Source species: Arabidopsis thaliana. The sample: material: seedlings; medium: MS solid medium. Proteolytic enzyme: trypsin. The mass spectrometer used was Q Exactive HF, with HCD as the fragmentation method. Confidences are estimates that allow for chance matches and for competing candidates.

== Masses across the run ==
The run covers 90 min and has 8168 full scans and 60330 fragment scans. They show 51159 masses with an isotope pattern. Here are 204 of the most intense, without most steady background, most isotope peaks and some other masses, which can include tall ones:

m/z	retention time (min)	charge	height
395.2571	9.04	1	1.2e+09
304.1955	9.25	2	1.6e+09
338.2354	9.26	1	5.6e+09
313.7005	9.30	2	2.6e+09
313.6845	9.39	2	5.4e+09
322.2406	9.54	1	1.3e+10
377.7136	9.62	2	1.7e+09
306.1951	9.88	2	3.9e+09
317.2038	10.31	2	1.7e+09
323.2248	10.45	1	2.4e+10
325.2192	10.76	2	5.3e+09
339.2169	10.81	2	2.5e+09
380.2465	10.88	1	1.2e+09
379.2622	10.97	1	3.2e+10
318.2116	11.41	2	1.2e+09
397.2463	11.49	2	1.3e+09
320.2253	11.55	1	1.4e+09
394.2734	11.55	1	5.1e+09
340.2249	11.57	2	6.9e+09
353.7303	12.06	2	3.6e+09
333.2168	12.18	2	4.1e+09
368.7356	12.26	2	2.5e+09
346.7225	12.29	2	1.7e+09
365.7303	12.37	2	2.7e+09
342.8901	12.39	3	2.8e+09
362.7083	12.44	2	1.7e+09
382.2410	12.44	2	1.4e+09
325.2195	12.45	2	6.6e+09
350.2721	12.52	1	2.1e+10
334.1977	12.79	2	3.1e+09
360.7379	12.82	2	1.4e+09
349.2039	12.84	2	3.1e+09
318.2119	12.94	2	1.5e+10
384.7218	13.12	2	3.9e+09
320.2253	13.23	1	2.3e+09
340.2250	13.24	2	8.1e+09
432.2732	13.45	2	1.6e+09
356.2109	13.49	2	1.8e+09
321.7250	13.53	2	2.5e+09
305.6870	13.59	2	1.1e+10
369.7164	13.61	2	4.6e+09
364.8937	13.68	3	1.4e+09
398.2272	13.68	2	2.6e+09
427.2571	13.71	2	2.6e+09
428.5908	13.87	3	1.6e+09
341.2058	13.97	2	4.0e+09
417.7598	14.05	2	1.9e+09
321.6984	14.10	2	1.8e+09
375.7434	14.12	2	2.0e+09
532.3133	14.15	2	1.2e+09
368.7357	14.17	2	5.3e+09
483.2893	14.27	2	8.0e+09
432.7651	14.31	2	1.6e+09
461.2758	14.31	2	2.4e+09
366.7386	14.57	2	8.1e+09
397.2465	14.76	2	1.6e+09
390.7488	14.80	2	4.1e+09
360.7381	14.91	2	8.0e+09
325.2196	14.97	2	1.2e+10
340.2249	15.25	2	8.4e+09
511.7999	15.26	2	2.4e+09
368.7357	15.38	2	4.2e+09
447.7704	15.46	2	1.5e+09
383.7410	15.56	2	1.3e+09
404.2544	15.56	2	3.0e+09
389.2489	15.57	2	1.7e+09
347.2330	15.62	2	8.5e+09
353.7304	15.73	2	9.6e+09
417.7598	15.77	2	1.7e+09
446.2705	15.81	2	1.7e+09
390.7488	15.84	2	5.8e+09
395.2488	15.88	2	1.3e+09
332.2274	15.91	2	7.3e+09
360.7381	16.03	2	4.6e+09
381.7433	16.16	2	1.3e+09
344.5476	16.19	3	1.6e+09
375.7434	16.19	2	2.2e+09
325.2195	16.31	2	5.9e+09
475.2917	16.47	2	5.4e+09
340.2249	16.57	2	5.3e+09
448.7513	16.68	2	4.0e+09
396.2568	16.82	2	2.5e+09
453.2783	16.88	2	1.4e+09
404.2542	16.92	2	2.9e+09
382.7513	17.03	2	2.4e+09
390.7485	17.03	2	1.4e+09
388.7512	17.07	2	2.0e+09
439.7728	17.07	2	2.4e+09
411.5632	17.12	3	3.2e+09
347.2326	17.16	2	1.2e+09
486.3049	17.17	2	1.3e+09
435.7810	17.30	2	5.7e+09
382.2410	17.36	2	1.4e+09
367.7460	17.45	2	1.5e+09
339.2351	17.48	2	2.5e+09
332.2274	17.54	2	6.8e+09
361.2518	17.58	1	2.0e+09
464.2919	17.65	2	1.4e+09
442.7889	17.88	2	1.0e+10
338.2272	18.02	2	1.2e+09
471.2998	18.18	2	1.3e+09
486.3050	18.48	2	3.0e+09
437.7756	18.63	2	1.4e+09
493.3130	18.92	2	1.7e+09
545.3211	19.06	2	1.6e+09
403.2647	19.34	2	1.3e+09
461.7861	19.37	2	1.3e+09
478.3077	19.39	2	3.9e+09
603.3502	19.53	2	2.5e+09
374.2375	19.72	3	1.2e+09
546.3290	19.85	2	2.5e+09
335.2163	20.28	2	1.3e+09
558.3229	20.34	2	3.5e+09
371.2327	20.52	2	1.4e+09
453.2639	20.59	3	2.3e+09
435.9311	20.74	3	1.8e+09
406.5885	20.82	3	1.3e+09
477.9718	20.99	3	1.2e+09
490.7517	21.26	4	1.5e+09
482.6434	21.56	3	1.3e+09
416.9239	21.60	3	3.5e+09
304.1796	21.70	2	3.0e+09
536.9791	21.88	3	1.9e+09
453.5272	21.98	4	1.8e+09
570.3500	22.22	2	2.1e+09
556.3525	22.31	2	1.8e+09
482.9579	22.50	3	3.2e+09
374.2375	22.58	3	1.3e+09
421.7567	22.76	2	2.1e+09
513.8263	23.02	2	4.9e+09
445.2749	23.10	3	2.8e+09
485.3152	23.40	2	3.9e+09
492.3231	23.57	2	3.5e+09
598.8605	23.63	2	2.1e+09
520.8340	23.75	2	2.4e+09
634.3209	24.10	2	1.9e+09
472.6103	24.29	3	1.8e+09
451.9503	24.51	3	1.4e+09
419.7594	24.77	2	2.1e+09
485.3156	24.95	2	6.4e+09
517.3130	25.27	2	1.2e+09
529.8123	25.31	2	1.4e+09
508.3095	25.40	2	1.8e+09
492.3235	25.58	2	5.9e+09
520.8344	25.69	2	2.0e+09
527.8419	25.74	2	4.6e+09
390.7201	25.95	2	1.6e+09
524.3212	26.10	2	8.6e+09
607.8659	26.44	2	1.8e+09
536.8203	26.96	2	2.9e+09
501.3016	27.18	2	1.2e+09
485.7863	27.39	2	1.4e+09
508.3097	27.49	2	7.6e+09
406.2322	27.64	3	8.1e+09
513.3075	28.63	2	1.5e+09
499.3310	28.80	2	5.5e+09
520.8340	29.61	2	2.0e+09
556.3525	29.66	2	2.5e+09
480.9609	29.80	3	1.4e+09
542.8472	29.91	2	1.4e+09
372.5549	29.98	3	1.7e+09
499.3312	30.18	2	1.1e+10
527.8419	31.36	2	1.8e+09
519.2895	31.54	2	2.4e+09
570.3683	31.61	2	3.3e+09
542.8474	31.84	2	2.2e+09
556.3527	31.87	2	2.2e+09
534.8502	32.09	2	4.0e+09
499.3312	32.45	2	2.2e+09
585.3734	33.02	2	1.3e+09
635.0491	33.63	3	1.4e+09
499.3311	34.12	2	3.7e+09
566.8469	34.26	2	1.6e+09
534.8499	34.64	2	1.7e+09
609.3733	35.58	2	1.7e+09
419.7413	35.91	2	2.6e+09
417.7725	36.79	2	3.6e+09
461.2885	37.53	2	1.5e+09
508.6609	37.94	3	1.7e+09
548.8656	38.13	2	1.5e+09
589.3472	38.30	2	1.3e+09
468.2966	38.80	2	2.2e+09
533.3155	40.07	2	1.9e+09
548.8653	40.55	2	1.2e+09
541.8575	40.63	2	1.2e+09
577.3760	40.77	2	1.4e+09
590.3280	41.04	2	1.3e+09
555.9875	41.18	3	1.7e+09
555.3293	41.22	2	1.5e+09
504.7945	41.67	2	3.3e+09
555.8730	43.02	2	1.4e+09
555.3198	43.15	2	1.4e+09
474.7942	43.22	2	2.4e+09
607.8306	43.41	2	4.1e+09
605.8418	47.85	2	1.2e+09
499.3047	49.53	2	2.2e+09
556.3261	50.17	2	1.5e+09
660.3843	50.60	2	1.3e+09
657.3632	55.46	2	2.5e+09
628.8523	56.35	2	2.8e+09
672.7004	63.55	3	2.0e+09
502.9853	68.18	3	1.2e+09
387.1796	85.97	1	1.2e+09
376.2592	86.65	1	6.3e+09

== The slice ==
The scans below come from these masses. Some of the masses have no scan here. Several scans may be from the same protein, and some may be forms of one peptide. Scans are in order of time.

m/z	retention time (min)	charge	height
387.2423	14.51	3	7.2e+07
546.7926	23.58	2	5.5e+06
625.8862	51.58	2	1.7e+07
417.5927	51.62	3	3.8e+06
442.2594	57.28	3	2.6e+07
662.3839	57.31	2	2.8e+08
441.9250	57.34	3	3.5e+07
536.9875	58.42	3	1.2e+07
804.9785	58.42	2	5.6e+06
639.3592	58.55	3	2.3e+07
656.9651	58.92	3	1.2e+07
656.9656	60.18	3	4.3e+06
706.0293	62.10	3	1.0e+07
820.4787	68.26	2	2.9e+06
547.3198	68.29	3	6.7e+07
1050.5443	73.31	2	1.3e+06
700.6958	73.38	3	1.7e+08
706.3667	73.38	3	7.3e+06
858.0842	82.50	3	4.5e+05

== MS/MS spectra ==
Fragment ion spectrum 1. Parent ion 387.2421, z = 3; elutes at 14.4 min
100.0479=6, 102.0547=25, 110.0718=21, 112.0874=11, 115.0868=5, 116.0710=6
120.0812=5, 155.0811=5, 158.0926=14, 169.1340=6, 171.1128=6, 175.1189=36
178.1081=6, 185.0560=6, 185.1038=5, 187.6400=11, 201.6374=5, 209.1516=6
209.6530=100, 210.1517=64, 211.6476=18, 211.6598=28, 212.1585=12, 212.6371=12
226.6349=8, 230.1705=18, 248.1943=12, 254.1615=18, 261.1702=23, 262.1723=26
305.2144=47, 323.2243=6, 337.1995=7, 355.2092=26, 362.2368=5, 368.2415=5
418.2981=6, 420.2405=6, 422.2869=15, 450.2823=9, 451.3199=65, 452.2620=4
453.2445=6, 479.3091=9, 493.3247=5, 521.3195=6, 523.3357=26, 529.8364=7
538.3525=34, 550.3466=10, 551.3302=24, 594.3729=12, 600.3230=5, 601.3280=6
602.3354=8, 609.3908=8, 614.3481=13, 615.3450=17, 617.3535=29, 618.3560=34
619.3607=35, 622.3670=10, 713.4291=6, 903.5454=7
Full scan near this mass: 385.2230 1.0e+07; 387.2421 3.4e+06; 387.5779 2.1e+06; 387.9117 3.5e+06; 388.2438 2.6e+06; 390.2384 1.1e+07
Fragment annotation:
m/z 451.32: y1
m/z 538.35: y2
m/z 609.39: y3
m/z 529.84: y7++
m/z 355.21: b3
m/z 178.11: b3++
m/z 452.26: b4
m/z 226.63: b4++
m/z 551.33: b5
m/z 622.37: b6
m/z 337.20: b3-H2O
m/z 171.11: a2
m/z 523.34: a5
m/z 594.37: a6
m/z 450.28: PRPV internal
m/z 521.32: PRPVA internal
m/z 112.09: immonium R-NH3
m/z 305.21: tag ion
Rank 1: TPRPVASK(tmtpro) (confidence 0.99)

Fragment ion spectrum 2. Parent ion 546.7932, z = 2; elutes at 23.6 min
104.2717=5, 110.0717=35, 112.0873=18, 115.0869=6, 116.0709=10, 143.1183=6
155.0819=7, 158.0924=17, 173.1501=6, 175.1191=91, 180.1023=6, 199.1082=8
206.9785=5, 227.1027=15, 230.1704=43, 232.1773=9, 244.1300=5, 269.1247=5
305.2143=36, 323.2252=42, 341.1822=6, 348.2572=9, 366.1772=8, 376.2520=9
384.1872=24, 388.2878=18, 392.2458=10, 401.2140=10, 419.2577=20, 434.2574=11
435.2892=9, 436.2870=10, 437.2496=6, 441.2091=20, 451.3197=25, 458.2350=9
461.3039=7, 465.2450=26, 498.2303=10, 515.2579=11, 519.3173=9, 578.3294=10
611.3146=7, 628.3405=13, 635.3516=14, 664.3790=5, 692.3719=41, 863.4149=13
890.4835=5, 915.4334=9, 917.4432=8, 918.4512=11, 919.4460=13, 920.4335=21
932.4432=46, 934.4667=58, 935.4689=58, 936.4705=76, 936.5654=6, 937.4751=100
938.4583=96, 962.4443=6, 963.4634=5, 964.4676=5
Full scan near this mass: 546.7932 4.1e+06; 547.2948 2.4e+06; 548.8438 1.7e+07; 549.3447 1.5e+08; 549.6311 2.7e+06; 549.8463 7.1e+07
Fragment annotation:
m/z 175.12: y1
m/z 401.21: y3
m/z 458.24: y4
m/z 515.26: y5
m/z 628.34: y6
m/z 465.25: b1
m/z 578.33: b2
m/z 635.35: b3
m/z 692.37: b4
m/z 158.09: y1-NH3
m/z 384.19: y3-NH3
m/z 441.21: y4-NH3
m/z 498.23: y5-NH3
m/z 611.31: y6-NH3
m/z 437.25: a1
m/z 664.38: a4
m/z 112.09: immonium R-NH3
m/z 305.21: tag ion
Rank 1: (tmtpro)-C(cam)LGGPER (confidence 0.99)

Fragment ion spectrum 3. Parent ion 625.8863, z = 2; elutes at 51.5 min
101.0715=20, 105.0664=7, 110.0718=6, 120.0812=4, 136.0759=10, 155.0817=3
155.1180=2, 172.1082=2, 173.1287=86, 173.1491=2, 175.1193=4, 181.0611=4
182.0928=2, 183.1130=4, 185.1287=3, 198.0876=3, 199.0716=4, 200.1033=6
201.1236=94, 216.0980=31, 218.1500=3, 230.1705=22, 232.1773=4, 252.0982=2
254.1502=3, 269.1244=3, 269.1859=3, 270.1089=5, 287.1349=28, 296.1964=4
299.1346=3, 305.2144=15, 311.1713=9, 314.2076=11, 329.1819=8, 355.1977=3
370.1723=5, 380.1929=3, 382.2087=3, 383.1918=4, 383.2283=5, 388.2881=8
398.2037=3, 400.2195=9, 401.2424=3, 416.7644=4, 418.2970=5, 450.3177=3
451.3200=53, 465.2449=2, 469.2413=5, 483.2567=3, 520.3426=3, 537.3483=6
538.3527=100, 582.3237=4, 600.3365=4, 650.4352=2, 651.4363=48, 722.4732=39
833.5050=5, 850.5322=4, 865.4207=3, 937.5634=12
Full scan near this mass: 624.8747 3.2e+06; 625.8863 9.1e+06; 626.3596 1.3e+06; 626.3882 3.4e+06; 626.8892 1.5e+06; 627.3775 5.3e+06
Fragment annotation:
m/z 451.32: y1
m/z 538.35: y2
m/z 651.44: y3
m/z 722.47: y4
m/z 850.53: y5
m/z 937.56: y6
m/z 201.12: b2
m/z 314.21: b3
m/z 401.24: b4
m/z 600.34: b6
m/z 520.34: y2-H2O
m/z 833.51: y5-NH3
m/z 416.76: y5-H2O++
m/z 183.11: b2-H2O
m/z 296.20: b3-H2O
m/z 383.23: b4-H2O
m/z 582.32: b6-H2O
m/z 173.13: a2
m/z 172.11: QA-CO internal
m/z 185.13: AL internal
m/z 198.09: SQ-H2O internal
m/z 200.10: QA internal
m/z 216.10: SQ internal
m/z 269.12: SQA-H2O internal
m/z 287.13: SQA internal
m/z 311.17: ISQ-H2O internal
m/z 329.18: ISQ internal
m/z 400.22: ISQA internal
m/z 101.07: immonium Q
m/z 305.21: tag ion
Rank 1: TVISQALSK(tmtpro) (confidence 0.99)

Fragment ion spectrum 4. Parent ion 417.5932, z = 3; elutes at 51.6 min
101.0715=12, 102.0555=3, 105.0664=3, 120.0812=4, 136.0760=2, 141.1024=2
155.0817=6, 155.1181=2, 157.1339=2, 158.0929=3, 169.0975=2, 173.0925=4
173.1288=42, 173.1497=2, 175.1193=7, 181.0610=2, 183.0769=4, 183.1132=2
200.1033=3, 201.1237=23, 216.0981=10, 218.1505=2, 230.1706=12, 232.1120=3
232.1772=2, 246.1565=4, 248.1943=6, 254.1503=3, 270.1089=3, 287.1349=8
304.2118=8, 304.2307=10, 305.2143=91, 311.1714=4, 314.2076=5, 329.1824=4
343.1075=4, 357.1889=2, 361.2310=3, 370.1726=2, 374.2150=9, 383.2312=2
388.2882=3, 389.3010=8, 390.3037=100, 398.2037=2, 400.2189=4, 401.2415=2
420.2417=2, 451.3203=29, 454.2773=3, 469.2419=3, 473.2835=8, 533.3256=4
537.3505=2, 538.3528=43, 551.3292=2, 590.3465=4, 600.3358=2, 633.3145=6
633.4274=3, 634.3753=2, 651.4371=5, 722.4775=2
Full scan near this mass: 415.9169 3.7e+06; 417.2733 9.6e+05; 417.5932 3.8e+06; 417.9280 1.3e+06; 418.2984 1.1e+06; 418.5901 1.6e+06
Same neutral mass as scan 3, at another charge and at about the same time. Recurring here: scan 3's b2, b3, b4, b6, y1, y2, y3 and y4.
Fragment annotation:
m/z 451.32: y1
m/z 538.35: y2
m/z 651.44: y3
m/z 722.48: y4
m/z 201.12: b2
m/z 314.21: b3
m/z 401.24: b4
m/z 600.34: b6
m/z 633.43: y3-H2O
m/z 183.11: b2-H2O
m/z 383.23: b4-H2O
m/z 173.13: a2
m/z 287.13: SQA internal
m/z 311.17: ISQ-H2O internal
m/z 329.18: ISQ internal
m/z 400.22: ISQA internal
m/z 101.07: immonium Q
m/z 305.21: tag ion
Rank 1: TVISQALSK(tmtpro) (confidence 0.99)

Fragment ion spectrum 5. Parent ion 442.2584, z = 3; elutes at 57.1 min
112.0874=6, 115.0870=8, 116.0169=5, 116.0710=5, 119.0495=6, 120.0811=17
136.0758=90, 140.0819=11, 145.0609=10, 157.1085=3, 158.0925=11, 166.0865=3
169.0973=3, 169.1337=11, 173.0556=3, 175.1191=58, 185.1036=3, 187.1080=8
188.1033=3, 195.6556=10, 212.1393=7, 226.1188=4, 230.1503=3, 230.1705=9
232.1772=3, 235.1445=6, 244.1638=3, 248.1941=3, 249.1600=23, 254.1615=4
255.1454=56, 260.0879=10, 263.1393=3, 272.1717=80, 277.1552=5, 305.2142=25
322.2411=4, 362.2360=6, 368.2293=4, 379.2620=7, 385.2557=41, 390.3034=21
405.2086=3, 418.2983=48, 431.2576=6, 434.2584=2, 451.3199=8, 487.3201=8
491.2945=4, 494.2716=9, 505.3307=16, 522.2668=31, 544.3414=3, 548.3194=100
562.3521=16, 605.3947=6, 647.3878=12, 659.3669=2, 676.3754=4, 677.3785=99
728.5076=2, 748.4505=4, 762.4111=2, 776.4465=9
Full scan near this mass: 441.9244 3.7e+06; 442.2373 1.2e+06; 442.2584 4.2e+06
Fragment annotation:
m/z 175.12: y1
m/z 272.17: y2
m/z 385.26: y3
m/z 548.32: y4
m/z 647.39: y5
m/z 762.41: y6
m/z 418.30: b1
m/z 505.33: b2
m/z 562.35: b3
m/z 677.38: b4
m/z 776.45: b5
m/z 157.11: y1-H2O
m/z 158.09: y1-NH3
m/z 254.16: y2-H2O
m/z 255.15: y2-NH3
m/z 368.23: y3-NH3
m/z 487.32: b2-H2O
m/z 544.34: b3-H2O
m/z 659.37: b4-H2O
m/z 390.30: a1
m/z 748.45: a5
m/z 145.06: SG internal
m/z 173.06: GD internal
m/z 235.14: VY-CO internal
m/z 249.16: YI-CO internal
m/z 260.09: SGD internal
m/z 263.14: VY internal
m/z 277.16: YI internal
m/z 112.09: immonium R-NH3
m/z 136.08: immonium Y
m/z 305.21: tag ion
Rank 1: (tmtpro)-ISGDVYIPR picked at isotope +1 (confidence 0.99)

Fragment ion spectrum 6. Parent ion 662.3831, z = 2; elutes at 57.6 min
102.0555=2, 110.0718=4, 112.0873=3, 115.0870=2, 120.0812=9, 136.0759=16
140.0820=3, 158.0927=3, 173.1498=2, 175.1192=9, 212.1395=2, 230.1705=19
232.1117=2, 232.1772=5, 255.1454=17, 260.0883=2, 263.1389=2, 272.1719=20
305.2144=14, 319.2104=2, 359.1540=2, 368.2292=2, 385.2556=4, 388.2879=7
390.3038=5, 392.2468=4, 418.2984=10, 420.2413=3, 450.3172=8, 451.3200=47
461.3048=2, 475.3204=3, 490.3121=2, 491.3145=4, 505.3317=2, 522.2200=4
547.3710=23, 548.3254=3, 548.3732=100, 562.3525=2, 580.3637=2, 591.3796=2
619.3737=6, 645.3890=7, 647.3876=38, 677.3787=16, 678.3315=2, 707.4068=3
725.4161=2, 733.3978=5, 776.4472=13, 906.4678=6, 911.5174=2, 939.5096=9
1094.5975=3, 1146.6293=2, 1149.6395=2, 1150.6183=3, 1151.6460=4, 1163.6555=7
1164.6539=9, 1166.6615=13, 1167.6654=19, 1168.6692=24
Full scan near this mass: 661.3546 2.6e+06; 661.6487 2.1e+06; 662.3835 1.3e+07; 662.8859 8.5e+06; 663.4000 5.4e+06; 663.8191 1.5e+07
Fragment annotation:
m/z 175.12: y1
m/z 272.17: y2
m/z 385.26: y3
m/z 647.39: y5
m/z 906.47: y8
m/z 418.30: b1
m/z 505.33: b2
m/z 562.35: b3
m/z 677.38: b4
m/z 776.45: b5
m/z 939.51: b6
m/z 1149.64: b8
m/z 158.09: y1-NH3
m/z 255.15: y2-NH3
m/z 368.23: y3-NH3
m/z 390.30: a1
m/z 911.52: a6
m/z 260.09: SGD internal
m/z 359.15: SGDV internal
m/z 112.09: immonium R-NH3
m/z 136.08: immonium Y
m/z 305.21: tag ion
Rank 1: (tmtpro)-ISGDVYIPR (confidence 0.99)

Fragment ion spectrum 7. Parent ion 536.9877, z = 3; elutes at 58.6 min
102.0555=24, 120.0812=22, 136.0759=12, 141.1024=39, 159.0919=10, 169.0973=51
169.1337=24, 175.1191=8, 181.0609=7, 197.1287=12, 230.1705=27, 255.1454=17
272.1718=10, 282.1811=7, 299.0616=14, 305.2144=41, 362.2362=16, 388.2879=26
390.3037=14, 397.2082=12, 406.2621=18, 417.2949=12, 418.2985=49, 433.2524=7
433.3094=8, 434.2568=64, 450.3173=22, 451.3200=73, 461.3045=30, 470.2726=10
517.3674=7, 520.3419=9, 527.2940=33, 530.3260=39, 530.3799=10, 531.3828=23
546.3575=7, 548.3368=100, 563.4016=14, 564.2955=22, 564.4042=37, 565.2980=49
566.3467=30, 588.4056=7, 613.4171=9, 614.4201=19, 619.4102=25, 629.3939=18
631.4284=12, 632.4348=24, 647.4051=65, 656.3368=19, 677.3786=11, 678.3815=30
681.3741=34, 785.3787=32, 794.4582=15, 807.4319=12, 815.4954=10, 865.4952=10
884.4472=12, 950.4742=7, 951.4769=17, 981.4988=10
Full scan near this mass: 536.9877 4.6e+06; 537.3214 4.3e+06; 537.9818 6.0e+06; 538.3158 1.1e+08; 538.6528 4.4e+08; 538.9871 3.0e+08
Fragment annotation:
m/z 566.35: y2
m/z 681.37: y3
m/z 794.46: y4
m/z 865.50: y5
m/z 433.25: y5++
m/z 362.24: b1
m/z 461.30: b2
m/z 548.34: b3
m/z 647.41: b4
m/z 815.50: b6
m/z 530.33: b3-H2O
m/z 629.39: b4-H2O
m/z 433.31: a2
m/z 520.34: a3
m/z 619.41: a4
m/z 282.18: PAL internal
m/z 397.21: PALD internal
m/z 305.21: tag ion
Rank 1: (tmtpro)-GVSVPALDK(tmtpro)D (confidence 0.99)

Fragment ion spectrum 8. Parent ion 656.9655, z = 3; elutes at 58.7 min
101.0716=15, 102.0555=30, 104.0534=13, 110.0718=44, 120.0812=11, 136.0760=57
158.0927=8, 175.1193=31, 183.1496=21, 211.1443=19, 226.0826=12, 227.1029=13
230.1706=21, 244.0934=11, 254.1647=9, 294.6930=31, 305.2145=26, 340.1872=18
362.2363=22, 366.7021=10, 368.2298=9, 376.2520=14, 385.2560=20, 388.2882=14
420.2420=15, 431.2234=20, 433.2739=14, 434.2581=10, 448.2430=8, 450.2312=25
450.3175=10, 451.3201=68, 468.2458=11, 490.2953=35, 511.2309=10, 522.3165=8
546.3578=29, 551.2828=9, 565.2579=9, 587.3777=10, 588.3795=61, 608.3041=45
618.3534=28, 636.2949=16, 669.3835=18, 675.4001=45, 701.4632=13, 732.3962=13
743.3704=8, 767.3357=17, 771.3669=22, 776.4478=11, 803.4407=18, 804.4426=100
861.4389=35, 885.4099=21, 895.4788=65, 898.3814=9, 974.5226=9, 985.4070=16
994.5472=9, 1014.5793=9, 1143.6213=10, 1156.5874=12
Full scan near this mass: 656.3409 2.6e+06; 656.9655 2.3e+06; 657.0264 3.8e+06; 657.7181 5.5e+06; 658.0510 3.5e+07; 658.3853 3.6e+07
Fragment annotation:
m/z 175.12: y1
m/z 450.23: y4
m/z 565.26: y5
m/z 636.29: y6
m/z 767.34: y7
m/z 898.38: y8
m/z 985.41: y9
m/z 420.24: b1
m/z 551.28: b2
m/z 608.30: b3
m/z 771.37: b4
m/z 885.41: b5
m/z 158.09: y1-NH3
m/z 743.37: a4
m/z 104.05: immonium M
m/z 136.08: immonium Y
m/z 305.21: tag ion
Rank 1: (tmtpro)-DMGYNVSMMADSTSR (confidence 0.99)

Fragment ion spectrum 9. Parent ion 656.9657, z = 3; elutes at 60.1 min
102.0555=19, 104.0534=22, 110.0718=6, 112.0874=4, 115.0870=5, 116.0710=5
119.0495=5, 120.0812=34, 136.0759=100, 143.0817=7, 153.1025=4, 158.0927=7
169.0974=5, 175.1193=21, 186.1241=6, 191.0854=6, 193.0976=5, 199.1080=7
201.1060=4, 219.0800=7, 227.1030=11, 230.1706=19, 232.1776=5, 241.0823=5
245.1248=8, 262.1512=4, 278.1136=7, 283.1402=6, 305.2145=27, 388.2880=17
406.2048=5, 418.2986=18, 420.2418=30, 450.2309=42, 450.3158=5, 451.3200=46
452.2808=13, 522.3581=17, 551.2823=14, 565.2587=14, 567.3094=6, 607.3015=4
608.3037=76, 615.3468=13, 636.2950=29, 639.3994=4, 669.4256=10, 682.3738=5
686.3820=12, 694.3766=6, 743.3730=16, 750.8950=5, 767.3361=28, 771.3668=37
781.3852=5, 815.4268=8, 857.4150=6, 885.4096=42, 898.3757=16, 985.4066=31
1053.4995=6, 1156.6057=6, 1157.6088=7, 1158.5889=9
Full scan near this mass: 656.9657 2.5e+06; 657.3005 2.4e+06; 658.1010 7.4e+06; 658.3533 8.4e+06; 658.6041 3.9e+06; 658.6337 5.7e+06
Same precursor as scan 8. The peaks in common include scan 8's b5, y1, y4, y5, y6, y7, y8 and y9.
Fragment annotation:
m/z 175.12: y1
m/z 262.15: y2
m/z 450.23: y4
m/z 565.26: y5
m/z 636.30: y6
m/z 767.34: y7
m/z 898.38: y8
m/z 985.41: y9
m/z 420.24: b1
m/z 551.28: b2
m/z 608.30: b3
m/z 771.37: b4
m/z 885.41: b5
m/z 158.09: y1-NH3
m/z 245.12: y2-NH3
m/z 1053.50: b7-H2O
m/z 743.37: a4
m/z 857.42: a5
m/z 191.09: SM-CO internal
m/z 219.08: SM internal
m/z 278.11: YN internal
m/z 104.05: immonium M
m/z 112.09: immonium R-NH3
m/z 136.08: immonium Y
m/z 305.21: tag ion
Rank 1: (tmtpro)-DMGYNVSMMADSTSR (confidence 0.99)

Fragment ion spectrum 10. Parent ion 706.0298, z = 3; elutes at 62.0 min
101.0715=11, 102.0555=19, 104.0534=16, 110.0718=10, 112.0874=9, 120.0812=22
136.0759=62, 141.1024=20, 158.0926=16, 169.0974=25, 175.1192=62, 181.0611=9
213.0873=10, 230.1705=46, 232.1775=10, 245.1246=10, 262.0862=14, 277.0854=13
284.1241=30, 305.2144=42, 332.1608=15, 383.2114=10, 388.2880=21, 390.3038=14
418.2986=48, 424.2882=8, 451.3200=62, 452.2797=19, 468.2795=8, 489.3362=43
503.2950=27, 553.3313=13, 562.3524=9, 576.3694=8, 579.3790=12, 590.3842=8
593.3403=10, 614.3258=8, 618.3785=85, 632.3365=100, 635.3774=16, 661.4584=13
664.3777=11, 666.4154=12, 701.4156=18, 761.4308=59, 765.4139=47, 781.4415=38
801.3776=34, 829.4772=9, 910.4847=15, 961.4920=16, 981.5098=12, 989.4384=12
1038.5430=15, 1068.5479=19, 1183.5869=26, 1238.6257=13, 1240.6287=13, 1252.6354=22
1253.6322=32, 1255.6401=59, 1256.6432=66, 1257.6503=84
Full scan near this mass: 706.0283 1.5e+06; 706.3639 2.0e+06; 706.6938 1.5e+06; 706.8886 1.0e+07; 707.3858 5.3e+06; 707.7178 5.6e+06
Fragment annotation:
m/z 175.12: y1
m/z 593.34: y5
m/z 664.38: y6
m/z 761.43: y7
m/z 981.51: y9
m/z 1068.55: y10
m/z 418.30: b1
m/z 489.34: b2
m/z 618.38: b3
m/z 765.41: b4
m/z 158.09: y1-NH3
m/z 701.42: b4-CH4SO
m/z 390.30: a1
m/z 590.38: a3
m/z 284.12: PAD internal
m/z 332.16: YPA internal
m/z 102.06: immonium E
m/z 104.05: immonium M
m/z 112.09: immonium R-NH3
m/z 136.08: immonium Y
m/z 305.21: tag ion
Rank 1: (tmtpro)-LAEM(ox)PADSGYPAYLAAR (confidence 0.99)

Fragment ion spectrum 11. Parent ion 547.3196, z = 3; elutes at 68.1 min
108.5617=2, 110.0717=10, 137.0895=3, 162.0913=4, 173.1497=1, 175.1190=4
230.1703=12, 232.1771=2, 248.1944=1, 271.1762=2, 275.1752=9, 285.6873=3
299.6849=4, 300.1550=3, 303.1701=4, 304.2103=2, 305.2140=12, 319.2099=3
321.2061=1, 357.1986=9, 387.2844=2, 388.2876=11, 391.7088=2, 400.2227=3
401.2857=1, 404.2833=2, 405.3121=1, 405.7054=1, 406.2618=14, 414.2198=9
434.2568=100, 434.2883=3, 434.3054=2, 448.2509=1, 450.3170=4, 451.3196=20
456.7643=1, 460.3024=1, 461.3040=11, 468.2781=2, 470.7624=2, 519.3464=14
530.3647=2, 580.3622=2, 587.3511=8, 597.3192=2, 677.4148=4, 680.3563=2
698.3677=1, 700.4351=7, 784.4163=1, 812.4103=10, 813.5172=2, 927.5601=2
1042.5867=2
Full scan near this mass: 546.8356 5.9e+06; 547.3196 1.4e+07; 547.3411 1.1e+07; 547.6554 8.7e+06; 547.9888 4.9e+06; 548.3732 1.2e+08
Fragment annotation:
m/z 175.12: y1
m/z 401.29: y3
m/z 587.35: y5
m/z 700.44: y6
m/z 813.52: y7
m/z 927.56: y8
m/z 1042.59: y9
m/z 404.28: b1
m/z 461.30: b2
m/z 299.68: b3++
m/z 357.20: b4++
m/z 414.22: b5++
m/z 470.76: b6++
m/z 271.18: y2-NH3
m/z 405.71: b5-NH3++
m/z 300.16: IGE internal
m/z 110.07: immonium H
m/z 305.21: tag ion
Rank 1: (tmtpro)-VGHDNLIGEIIR (confidence 0.99)

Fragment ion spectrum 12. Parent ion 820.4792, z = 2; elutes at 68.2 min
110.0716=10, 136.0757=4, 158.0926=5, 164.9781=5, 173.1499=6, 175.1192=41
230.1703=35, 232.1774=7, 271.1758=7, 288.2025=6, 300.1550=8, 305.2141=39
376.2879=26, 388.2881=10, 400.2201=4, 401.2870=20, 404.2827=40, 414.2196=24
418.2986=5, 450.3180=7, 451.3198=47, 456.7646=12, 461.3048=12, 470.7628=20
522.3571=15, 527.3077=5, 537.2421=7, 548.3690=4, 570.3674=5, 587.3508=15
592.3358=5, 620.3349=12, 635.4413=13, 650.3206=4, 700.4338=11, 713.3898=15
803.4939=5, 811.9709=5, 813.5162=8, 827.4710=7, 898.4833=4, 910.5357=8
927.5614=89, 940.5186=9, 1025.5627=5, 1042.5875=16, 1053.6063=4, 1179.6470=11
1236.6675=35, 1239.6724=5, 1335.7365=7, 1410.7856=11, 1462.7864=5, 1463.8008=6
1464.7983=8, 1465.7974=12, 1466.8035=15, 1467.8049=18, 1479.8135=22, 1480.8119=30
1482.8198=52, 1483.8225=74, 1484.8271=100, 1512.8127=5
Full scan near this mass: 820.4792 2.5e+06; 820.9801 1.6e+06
The same neutral mass as scan 11, at another charge and at about the same time. Shared peaks include that scan's b6++, y1, y3, y5, y6, y7, y8 and y9.
Fragment annotation:
m/z 175.12: y1
m/z 288.20: y2
m/z 401.29: y3
m/z 587.35: y5
m/z 700.43: y6
m/z 813.52: y7
m/z 927.56: y8
m/z 1042.59: y9
m/z 1179.65: y10
m/z 1236.67: y11
m/z 404.28: b1
m/z 461.30: b2
m/z 713.39: b4
m/z 940.52: b6
m/z 470.76: b6++
m/z 1053.61: b7
m/z 527.31: b7++
m/z 1239.67: b9
m/z 620.33: b9++
m/z 158.09: y1-NH3
m/z 271.18: y2-NH3
m/z 910.54: y8-NH3
m/z 1025.56: y9-NH3
m/z 376.29: a1
m/z 570.37: a3
m/z 811.97: p-NH3++
m/z 300.16: IGE internal
m/z 110.07: immonium H
m/z 305.21: tag ion
Rank 1: (tmtpro)-VGHDNLIGEIIR (confidence 0.99)

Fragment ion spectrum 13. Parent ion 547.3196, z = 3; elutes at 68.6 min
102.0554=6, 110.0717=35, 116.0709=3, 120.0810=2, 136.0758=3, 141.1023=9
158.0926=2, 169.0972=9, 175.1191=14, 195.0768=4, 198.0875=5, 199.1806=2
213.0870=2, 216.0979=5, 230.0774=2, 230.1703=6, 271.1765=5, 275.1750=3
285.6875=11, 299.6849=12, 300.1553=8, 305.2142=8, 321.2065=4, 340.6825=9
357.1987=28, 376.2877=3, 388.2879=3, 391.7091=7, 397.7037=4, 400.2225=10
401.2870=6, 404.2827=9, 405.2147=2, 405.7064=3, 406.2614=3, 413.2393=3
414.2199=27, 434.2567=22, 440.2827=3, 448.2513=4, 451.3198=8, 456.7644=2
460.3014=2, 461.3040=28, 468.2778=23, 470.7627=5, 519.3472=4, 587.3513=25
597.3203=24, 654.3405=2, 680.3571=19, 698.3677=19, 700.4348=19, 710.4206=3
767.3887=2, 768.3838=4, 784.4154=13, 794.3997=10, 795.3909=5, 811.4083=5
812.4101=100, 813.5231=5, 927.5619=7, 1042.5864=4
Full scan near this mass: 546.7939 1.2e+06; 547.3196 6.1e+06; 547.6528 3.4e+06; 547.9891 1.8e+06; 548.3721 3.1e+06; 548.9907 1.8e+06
Same precursor as scan 11. Recurring here: scan 11's b6++, y1, y3, y5, y6, y7, y8 and y9.
Fragment annotation:
m/z 175.12: y1
m/z 401.29: y3
m/z 587.35: y5
m/z 700.43: y6
m/z 813.52: y7
m/z 927.56: y8
m/z 1042.59: y9
m/z 404.28: b1
m/z 461.30: b2
m/z 299.68: b3++
m/z 357.20: b4++
m/z 414.22: b5++
m/z 470.76: b6++
m/z 158.09: y1-NH3
m/z 271.18: y2-NH3
m/z 405.21: b5-H2O++
m/z 405.71: b5-NH3++
m/z 376.29: a1
m/z 300.16: IGE internal
m/z 413.24: LIGE internal
m/z 102.06: immonium E
m/z 110.07: immonium H
m/z 305.21: tag ion
Rank 1: (tmtpro)-VGHDNLIGEIIR (confidence 0.99)

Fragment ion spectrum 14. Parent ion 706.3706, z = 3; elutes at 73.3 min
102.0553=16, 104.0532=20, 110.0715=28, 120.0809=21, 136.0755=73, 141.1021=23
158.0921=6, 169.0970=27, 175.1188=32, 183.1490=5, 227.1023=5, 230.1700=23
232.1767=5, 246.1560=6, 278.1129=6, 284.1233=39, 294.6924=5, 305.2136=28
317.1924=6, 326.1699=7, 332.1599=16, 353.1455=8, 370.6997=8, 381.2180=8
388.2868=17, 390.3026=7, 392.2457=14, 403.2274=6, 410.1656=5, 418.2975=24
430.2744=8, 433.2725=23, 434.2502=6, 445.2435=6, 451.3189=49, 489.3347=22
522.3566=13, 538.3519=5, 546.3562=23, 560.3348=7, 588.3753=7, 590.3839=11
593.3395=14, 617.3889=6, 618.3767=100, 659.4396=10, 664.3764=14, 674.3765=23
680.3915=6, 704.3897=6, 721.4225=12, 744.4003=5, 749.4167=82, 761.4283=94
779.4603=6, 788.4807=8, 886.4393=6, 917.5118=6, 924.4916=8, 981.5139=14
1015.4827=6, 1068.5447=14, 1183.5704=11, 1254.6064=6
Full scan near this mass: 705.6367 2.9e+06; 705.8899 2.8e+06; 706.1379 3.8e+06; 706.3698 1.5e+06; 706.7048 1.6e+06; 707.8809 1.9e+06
Fragment annotation:
m/z 175.12: y1
m/z 246.16: y2
m/z 317.19: y3
m/z 430.27: y4
m/z 593.34: y5
m/z 664.38: y6
m/z 761.43: y7
m/z 381.22: y7++
m/z 924.49: y8
m/z 981.51: y9
m/z 1068.54: y10
m/z 1183.57: y11
m/z 1254.61: y12
m/z 418.30: b1
m/z 489.33: b2
m/z 618.38: b3
m/z 158.09: y1-NH3
m/z 744.40: y7-NH3
m/z 390.30: a1
m/z 590.38: a3
m/z 141.10: PA-CO internal
m/z 169.10: PA internal
m/z 284.12: PAD internal
m/z 332.16: YPA internal
m/z 445.24: PAYL internal
m/z 102.06: immonium E
m/z 104.05: immonium M
m/z 136.08: immonium Y
m/z 305.21: tag ion
Rank 1: (tmtpro)-LAEM(ox)PADSGYPAYLAAR picked at isotope +1 (confidence 0.75); else (tmtpro)-LAEMP(ox)ADSGYPAYLAAR picked at isotope +1 (confidence 0.15)
Localization is not certain.

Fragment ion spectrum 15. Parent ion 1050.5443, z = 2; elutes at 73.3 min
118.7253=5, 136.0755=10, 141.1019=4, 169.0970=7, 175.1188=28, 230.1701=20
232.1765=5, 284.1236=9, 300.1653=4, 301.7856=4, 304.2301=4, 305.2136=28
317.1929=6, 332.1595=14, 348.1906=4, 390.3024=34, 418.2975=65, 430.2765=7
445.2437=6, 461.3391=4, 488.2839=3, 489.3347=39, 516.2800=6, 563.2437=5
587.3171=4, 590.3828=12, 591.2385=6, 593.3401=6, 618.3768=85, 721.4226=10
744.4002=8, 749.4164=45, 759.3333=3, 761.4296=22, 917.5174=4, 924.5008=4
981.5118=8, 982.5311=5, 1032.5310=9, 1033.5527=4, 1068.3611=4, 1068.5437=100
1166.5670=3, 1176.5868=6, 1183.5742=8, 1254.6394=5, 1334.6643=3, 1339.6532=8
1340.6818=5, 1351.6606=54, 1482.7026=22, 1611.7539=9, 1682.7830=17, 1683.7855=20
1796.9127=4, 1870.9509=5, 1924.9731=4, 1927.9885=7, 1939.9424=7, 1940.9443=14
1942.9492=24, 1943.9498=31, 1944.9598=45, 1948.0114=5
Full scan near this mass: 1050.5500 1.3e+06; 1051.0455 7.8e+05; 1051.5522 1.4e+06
Compared with scan 10, the neutral mass is about 15.99 Da lighter. The peaks in common include that scan's b1, b2, b3, y1, y5, y7, y9 and y10. Moved by the same mass: scan 10's b4 to 749.42.
Fragment annotation:
m/z 175.12: y1
m/z 317.19: y3
m/z 430.28: y4
m/z 593.34: y5
m/z 761.43: y7
m/z 924.50: y8
m/z 981.51: y9
m/z 1068.54: y10
m/z 1183.57: y11
m/z 1351.66: y13
m/z 1482.70: y14
m/z 1611.75: y15
m/z 1682.78: y16
m/z 418.30: b1
m/z 489.33: b2
m/z 618.38: b3
m/z 749.42: b4
m/z 1032.53: b7
m/z 1176.59: b9
m/z 1339.65: b10
m/z 300.17: y3-NH3
m/z 744.40: y7-NH3
m/z 390.30: a1
m/z 461.34: a2
m/z 590.38: a3
m/z 721.42: a4
m/z 141.10: PA-CO internal
m/z 169.10: PA internal
m/z 284.12: PAD internal
m/z 332.16: YPA internal
m/z 348.19: AYL internal
m/z 445.24: PAYL internal
m/z 516.28: PAYLA internal
m/z 587.32: PAYLAA internal
m/z 591.24: PADSGY internal
m/z 136.08: immonium Y
m/z 305.21: tag ion
m/z 1683.79: y16 isotope
Rank 1: (tmtpro)-LAEMPADSGYPAYLAAR (confidence 0.99)

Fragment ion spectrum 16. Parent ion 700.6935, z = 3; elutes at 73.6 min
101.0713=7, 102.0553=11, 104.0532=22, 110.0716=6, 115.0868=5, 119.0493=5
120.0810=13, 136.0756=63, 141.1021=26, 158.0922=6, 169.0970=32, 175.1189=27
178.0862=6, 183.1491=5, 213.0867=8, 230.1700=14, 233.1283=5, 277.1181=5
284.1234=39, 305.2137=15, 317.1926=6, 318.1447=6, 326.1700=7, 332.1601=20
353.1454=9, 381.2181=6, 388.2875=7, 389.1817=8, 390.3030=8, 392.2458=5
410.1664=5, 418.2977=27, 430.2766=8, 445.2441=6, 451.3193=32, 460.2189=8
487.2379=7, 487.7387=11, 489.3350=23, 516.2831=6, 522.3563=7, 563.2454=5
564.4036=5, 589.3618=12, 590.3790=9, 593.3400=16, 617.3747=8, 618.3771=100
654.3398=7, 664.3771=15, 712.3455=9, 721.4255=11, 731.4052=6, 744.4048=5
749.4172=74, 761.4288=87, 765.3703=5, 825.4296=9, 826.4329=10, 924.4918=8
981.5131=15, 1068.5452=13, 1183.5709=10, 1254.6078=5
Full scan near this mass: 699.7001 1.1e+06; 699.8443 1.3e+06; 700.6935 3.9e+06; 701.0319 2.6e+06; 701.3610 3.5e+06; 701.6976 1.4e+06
The same neutral mass as scan 15, in a different charge state and at about the same time. Recurring here: scan 15's y3, y4, y5, y7, y8, y9, y10 and y11.
Fragment annotation:
m/z 175.12: y1
m/z 317.19: y3
m/z 430.28: y4
m/z 593.34: y5
m/z 664.38: y6
m/z 761.43: y7
m/z 381.22: y7++
m/z 924.49: y8
m/z 981.51: y9
m/z 1068.55: y10
m/z 1183.57: y11
m/z 1254.61: y12
m/z 418.30: b1
m/z 489.34: b2
m/z 618.38: b3
m/z 749.42: b4
m/z 158.09: y1-NH3
m/z 744.40: y7-NH3
m/z 731.41: b4-H2O
m/z 390.30: a1
m/z 590.38: a3
m/z 721.43: a4
m/z 141.10: PA-CO internal
m/z 169.10: PA internal
m/z 284.12: PAD internal
m/z 318.14: GYP internal
m/z 332.16: YPA internal
m/z 389.18: GYPA internal
m/z 445.24: PAYL internal
m/z 516.28: PAYLA internal
m/z 102.06: immonium E
m/z 104.05: immonium M
m/z 136.08: immonium Y
m/z 305.21: tag ion
Rank 1: (tmtpro)-LAEMPADSGYPAYLAAR (confidence 0.99)

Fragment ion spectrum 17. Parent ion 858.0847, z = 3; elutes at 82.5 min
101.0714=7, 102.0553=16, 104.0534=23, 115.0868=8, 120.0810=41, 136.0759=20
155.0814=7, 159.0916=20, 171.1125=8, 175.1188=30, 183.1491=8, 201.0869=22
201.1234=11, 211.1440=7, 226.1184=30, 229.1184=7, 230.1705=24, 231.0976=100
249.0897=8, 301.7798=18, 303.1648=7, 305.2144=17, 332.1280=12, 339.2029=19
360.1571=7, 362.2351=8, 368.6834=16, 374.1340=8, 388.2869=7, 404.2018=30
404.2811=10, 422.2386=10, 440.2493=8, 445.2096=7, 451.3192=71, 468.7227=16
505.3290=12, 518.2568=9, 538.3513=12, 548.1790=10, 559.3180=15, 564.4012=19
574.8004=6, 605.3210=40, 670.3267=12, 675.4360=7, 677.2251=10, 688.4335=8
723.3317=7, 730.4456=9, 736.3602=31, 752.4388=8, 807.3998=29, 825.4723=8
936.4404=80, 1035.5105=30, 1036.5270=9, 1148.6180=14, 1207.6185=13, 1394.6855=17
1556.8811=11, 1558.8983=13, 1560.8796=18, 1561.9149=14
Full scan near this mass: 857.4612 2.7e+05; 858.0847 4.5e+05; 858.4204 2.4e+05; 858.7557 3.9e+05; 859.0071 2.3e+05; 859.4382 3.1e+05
Fragment annotation:
m/z 231.10: y2
m/z 362.24: b1
m/z 605.32: b3
m/z 736.36: b4
m/z 807.40: b5
m/z 936.44: b6
m/z 1035.51: b7
m/z 332.13: EMA internal
m/z 339.20: PQL internal
m/z 360.16: DFP internal
m/z 440.25: PQLT internal
m/z 101.07: immonium Q
m/z 102.06: immonium E
m/z 104.05: immonium M
m/z 120.08: immonium F
m/z 305.21: tag ion
Rank 1: (tmtpro)-GNEMAEVLM(ox)DFPQLTMTLPD (confidence 0.60); else (tmtpro)-GNEMAEVLMDFPQLTM(ox)TLPD (confidence 0.25)
Localization is not certain.

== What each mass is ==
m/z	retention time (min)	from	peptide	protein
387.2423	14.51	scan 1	TPRPVASK(tmtpro)	VHA-A
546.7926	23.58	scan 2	(tmtpro)-C(cam)LGGPER	VHA-A
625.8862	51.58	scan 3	TVISQALSK(tmtpro)	VHA-A
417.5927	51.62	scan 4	TVISQALSK(tmtpro)	VHA-A
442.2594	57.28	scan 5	(tmtpro)-ISGDVYIPR picked at isotope +1	VHA-A
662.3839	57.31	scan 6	(tmtpro)-ISGDVYIPR	VHA-A
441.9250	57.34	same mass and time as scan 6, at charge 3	(tmtpro)-ISGDVYIPR	VHA-A
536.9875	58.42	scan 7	(tmtpro)-GVSVPALDK(tmtpro)D	VHA-A
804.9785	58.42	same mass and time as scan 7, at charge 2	(tmtpro)-GVSVPALDK(tmtpro)D	VHA-A
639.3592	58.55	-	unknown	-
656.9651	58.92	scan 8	(tmtpro)-DMGYNVSMMADSTSR	VHA-A
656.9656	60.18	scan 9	(tmtpro)-DMGYNVSMMADSTSR	VHA-A
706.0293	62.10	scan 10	(tmtpro)-LAEM(ox)PADSGYPAYLAAR	VHA-A
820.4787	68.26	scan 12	(tmtpro)-VGHDNLIGEIIR	VHA-A
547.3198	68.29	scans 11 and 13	(tmtpro)-VGHDNLIGEIIR	VHA-A
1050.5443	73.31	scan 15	(tmtpro)-LAEMPADSGYPAYLAAR	VHA-A
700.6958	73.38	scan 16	(tmtpro)-LAEMPADSGYPAYLAAR	VHA-A
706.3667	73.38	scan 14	(tmtpro)-LAEM(ox)PADSGYPAYLAAR picked at isotope +1 (site uncertain)	VHA-A
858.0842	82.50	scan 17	(tmtpro)-GNEMAEVLM(ox)DFPQLTMTLPD (site uncertain)	VHA-A

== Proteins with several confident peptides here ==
- Scans 1, 2, 3, 4, 5, 6, 7, 8, 9, 10, 11, 12, 13, 14, 15, 16 and 17: 9 peptides of V-type proton ATPase catalytic subunit A (VHA-A, O23654). These scans cover residues 48-59, 115-133, 215-222, 259-267, 283-302, 342-356, 368-384 and 397-403 of its 623 residues.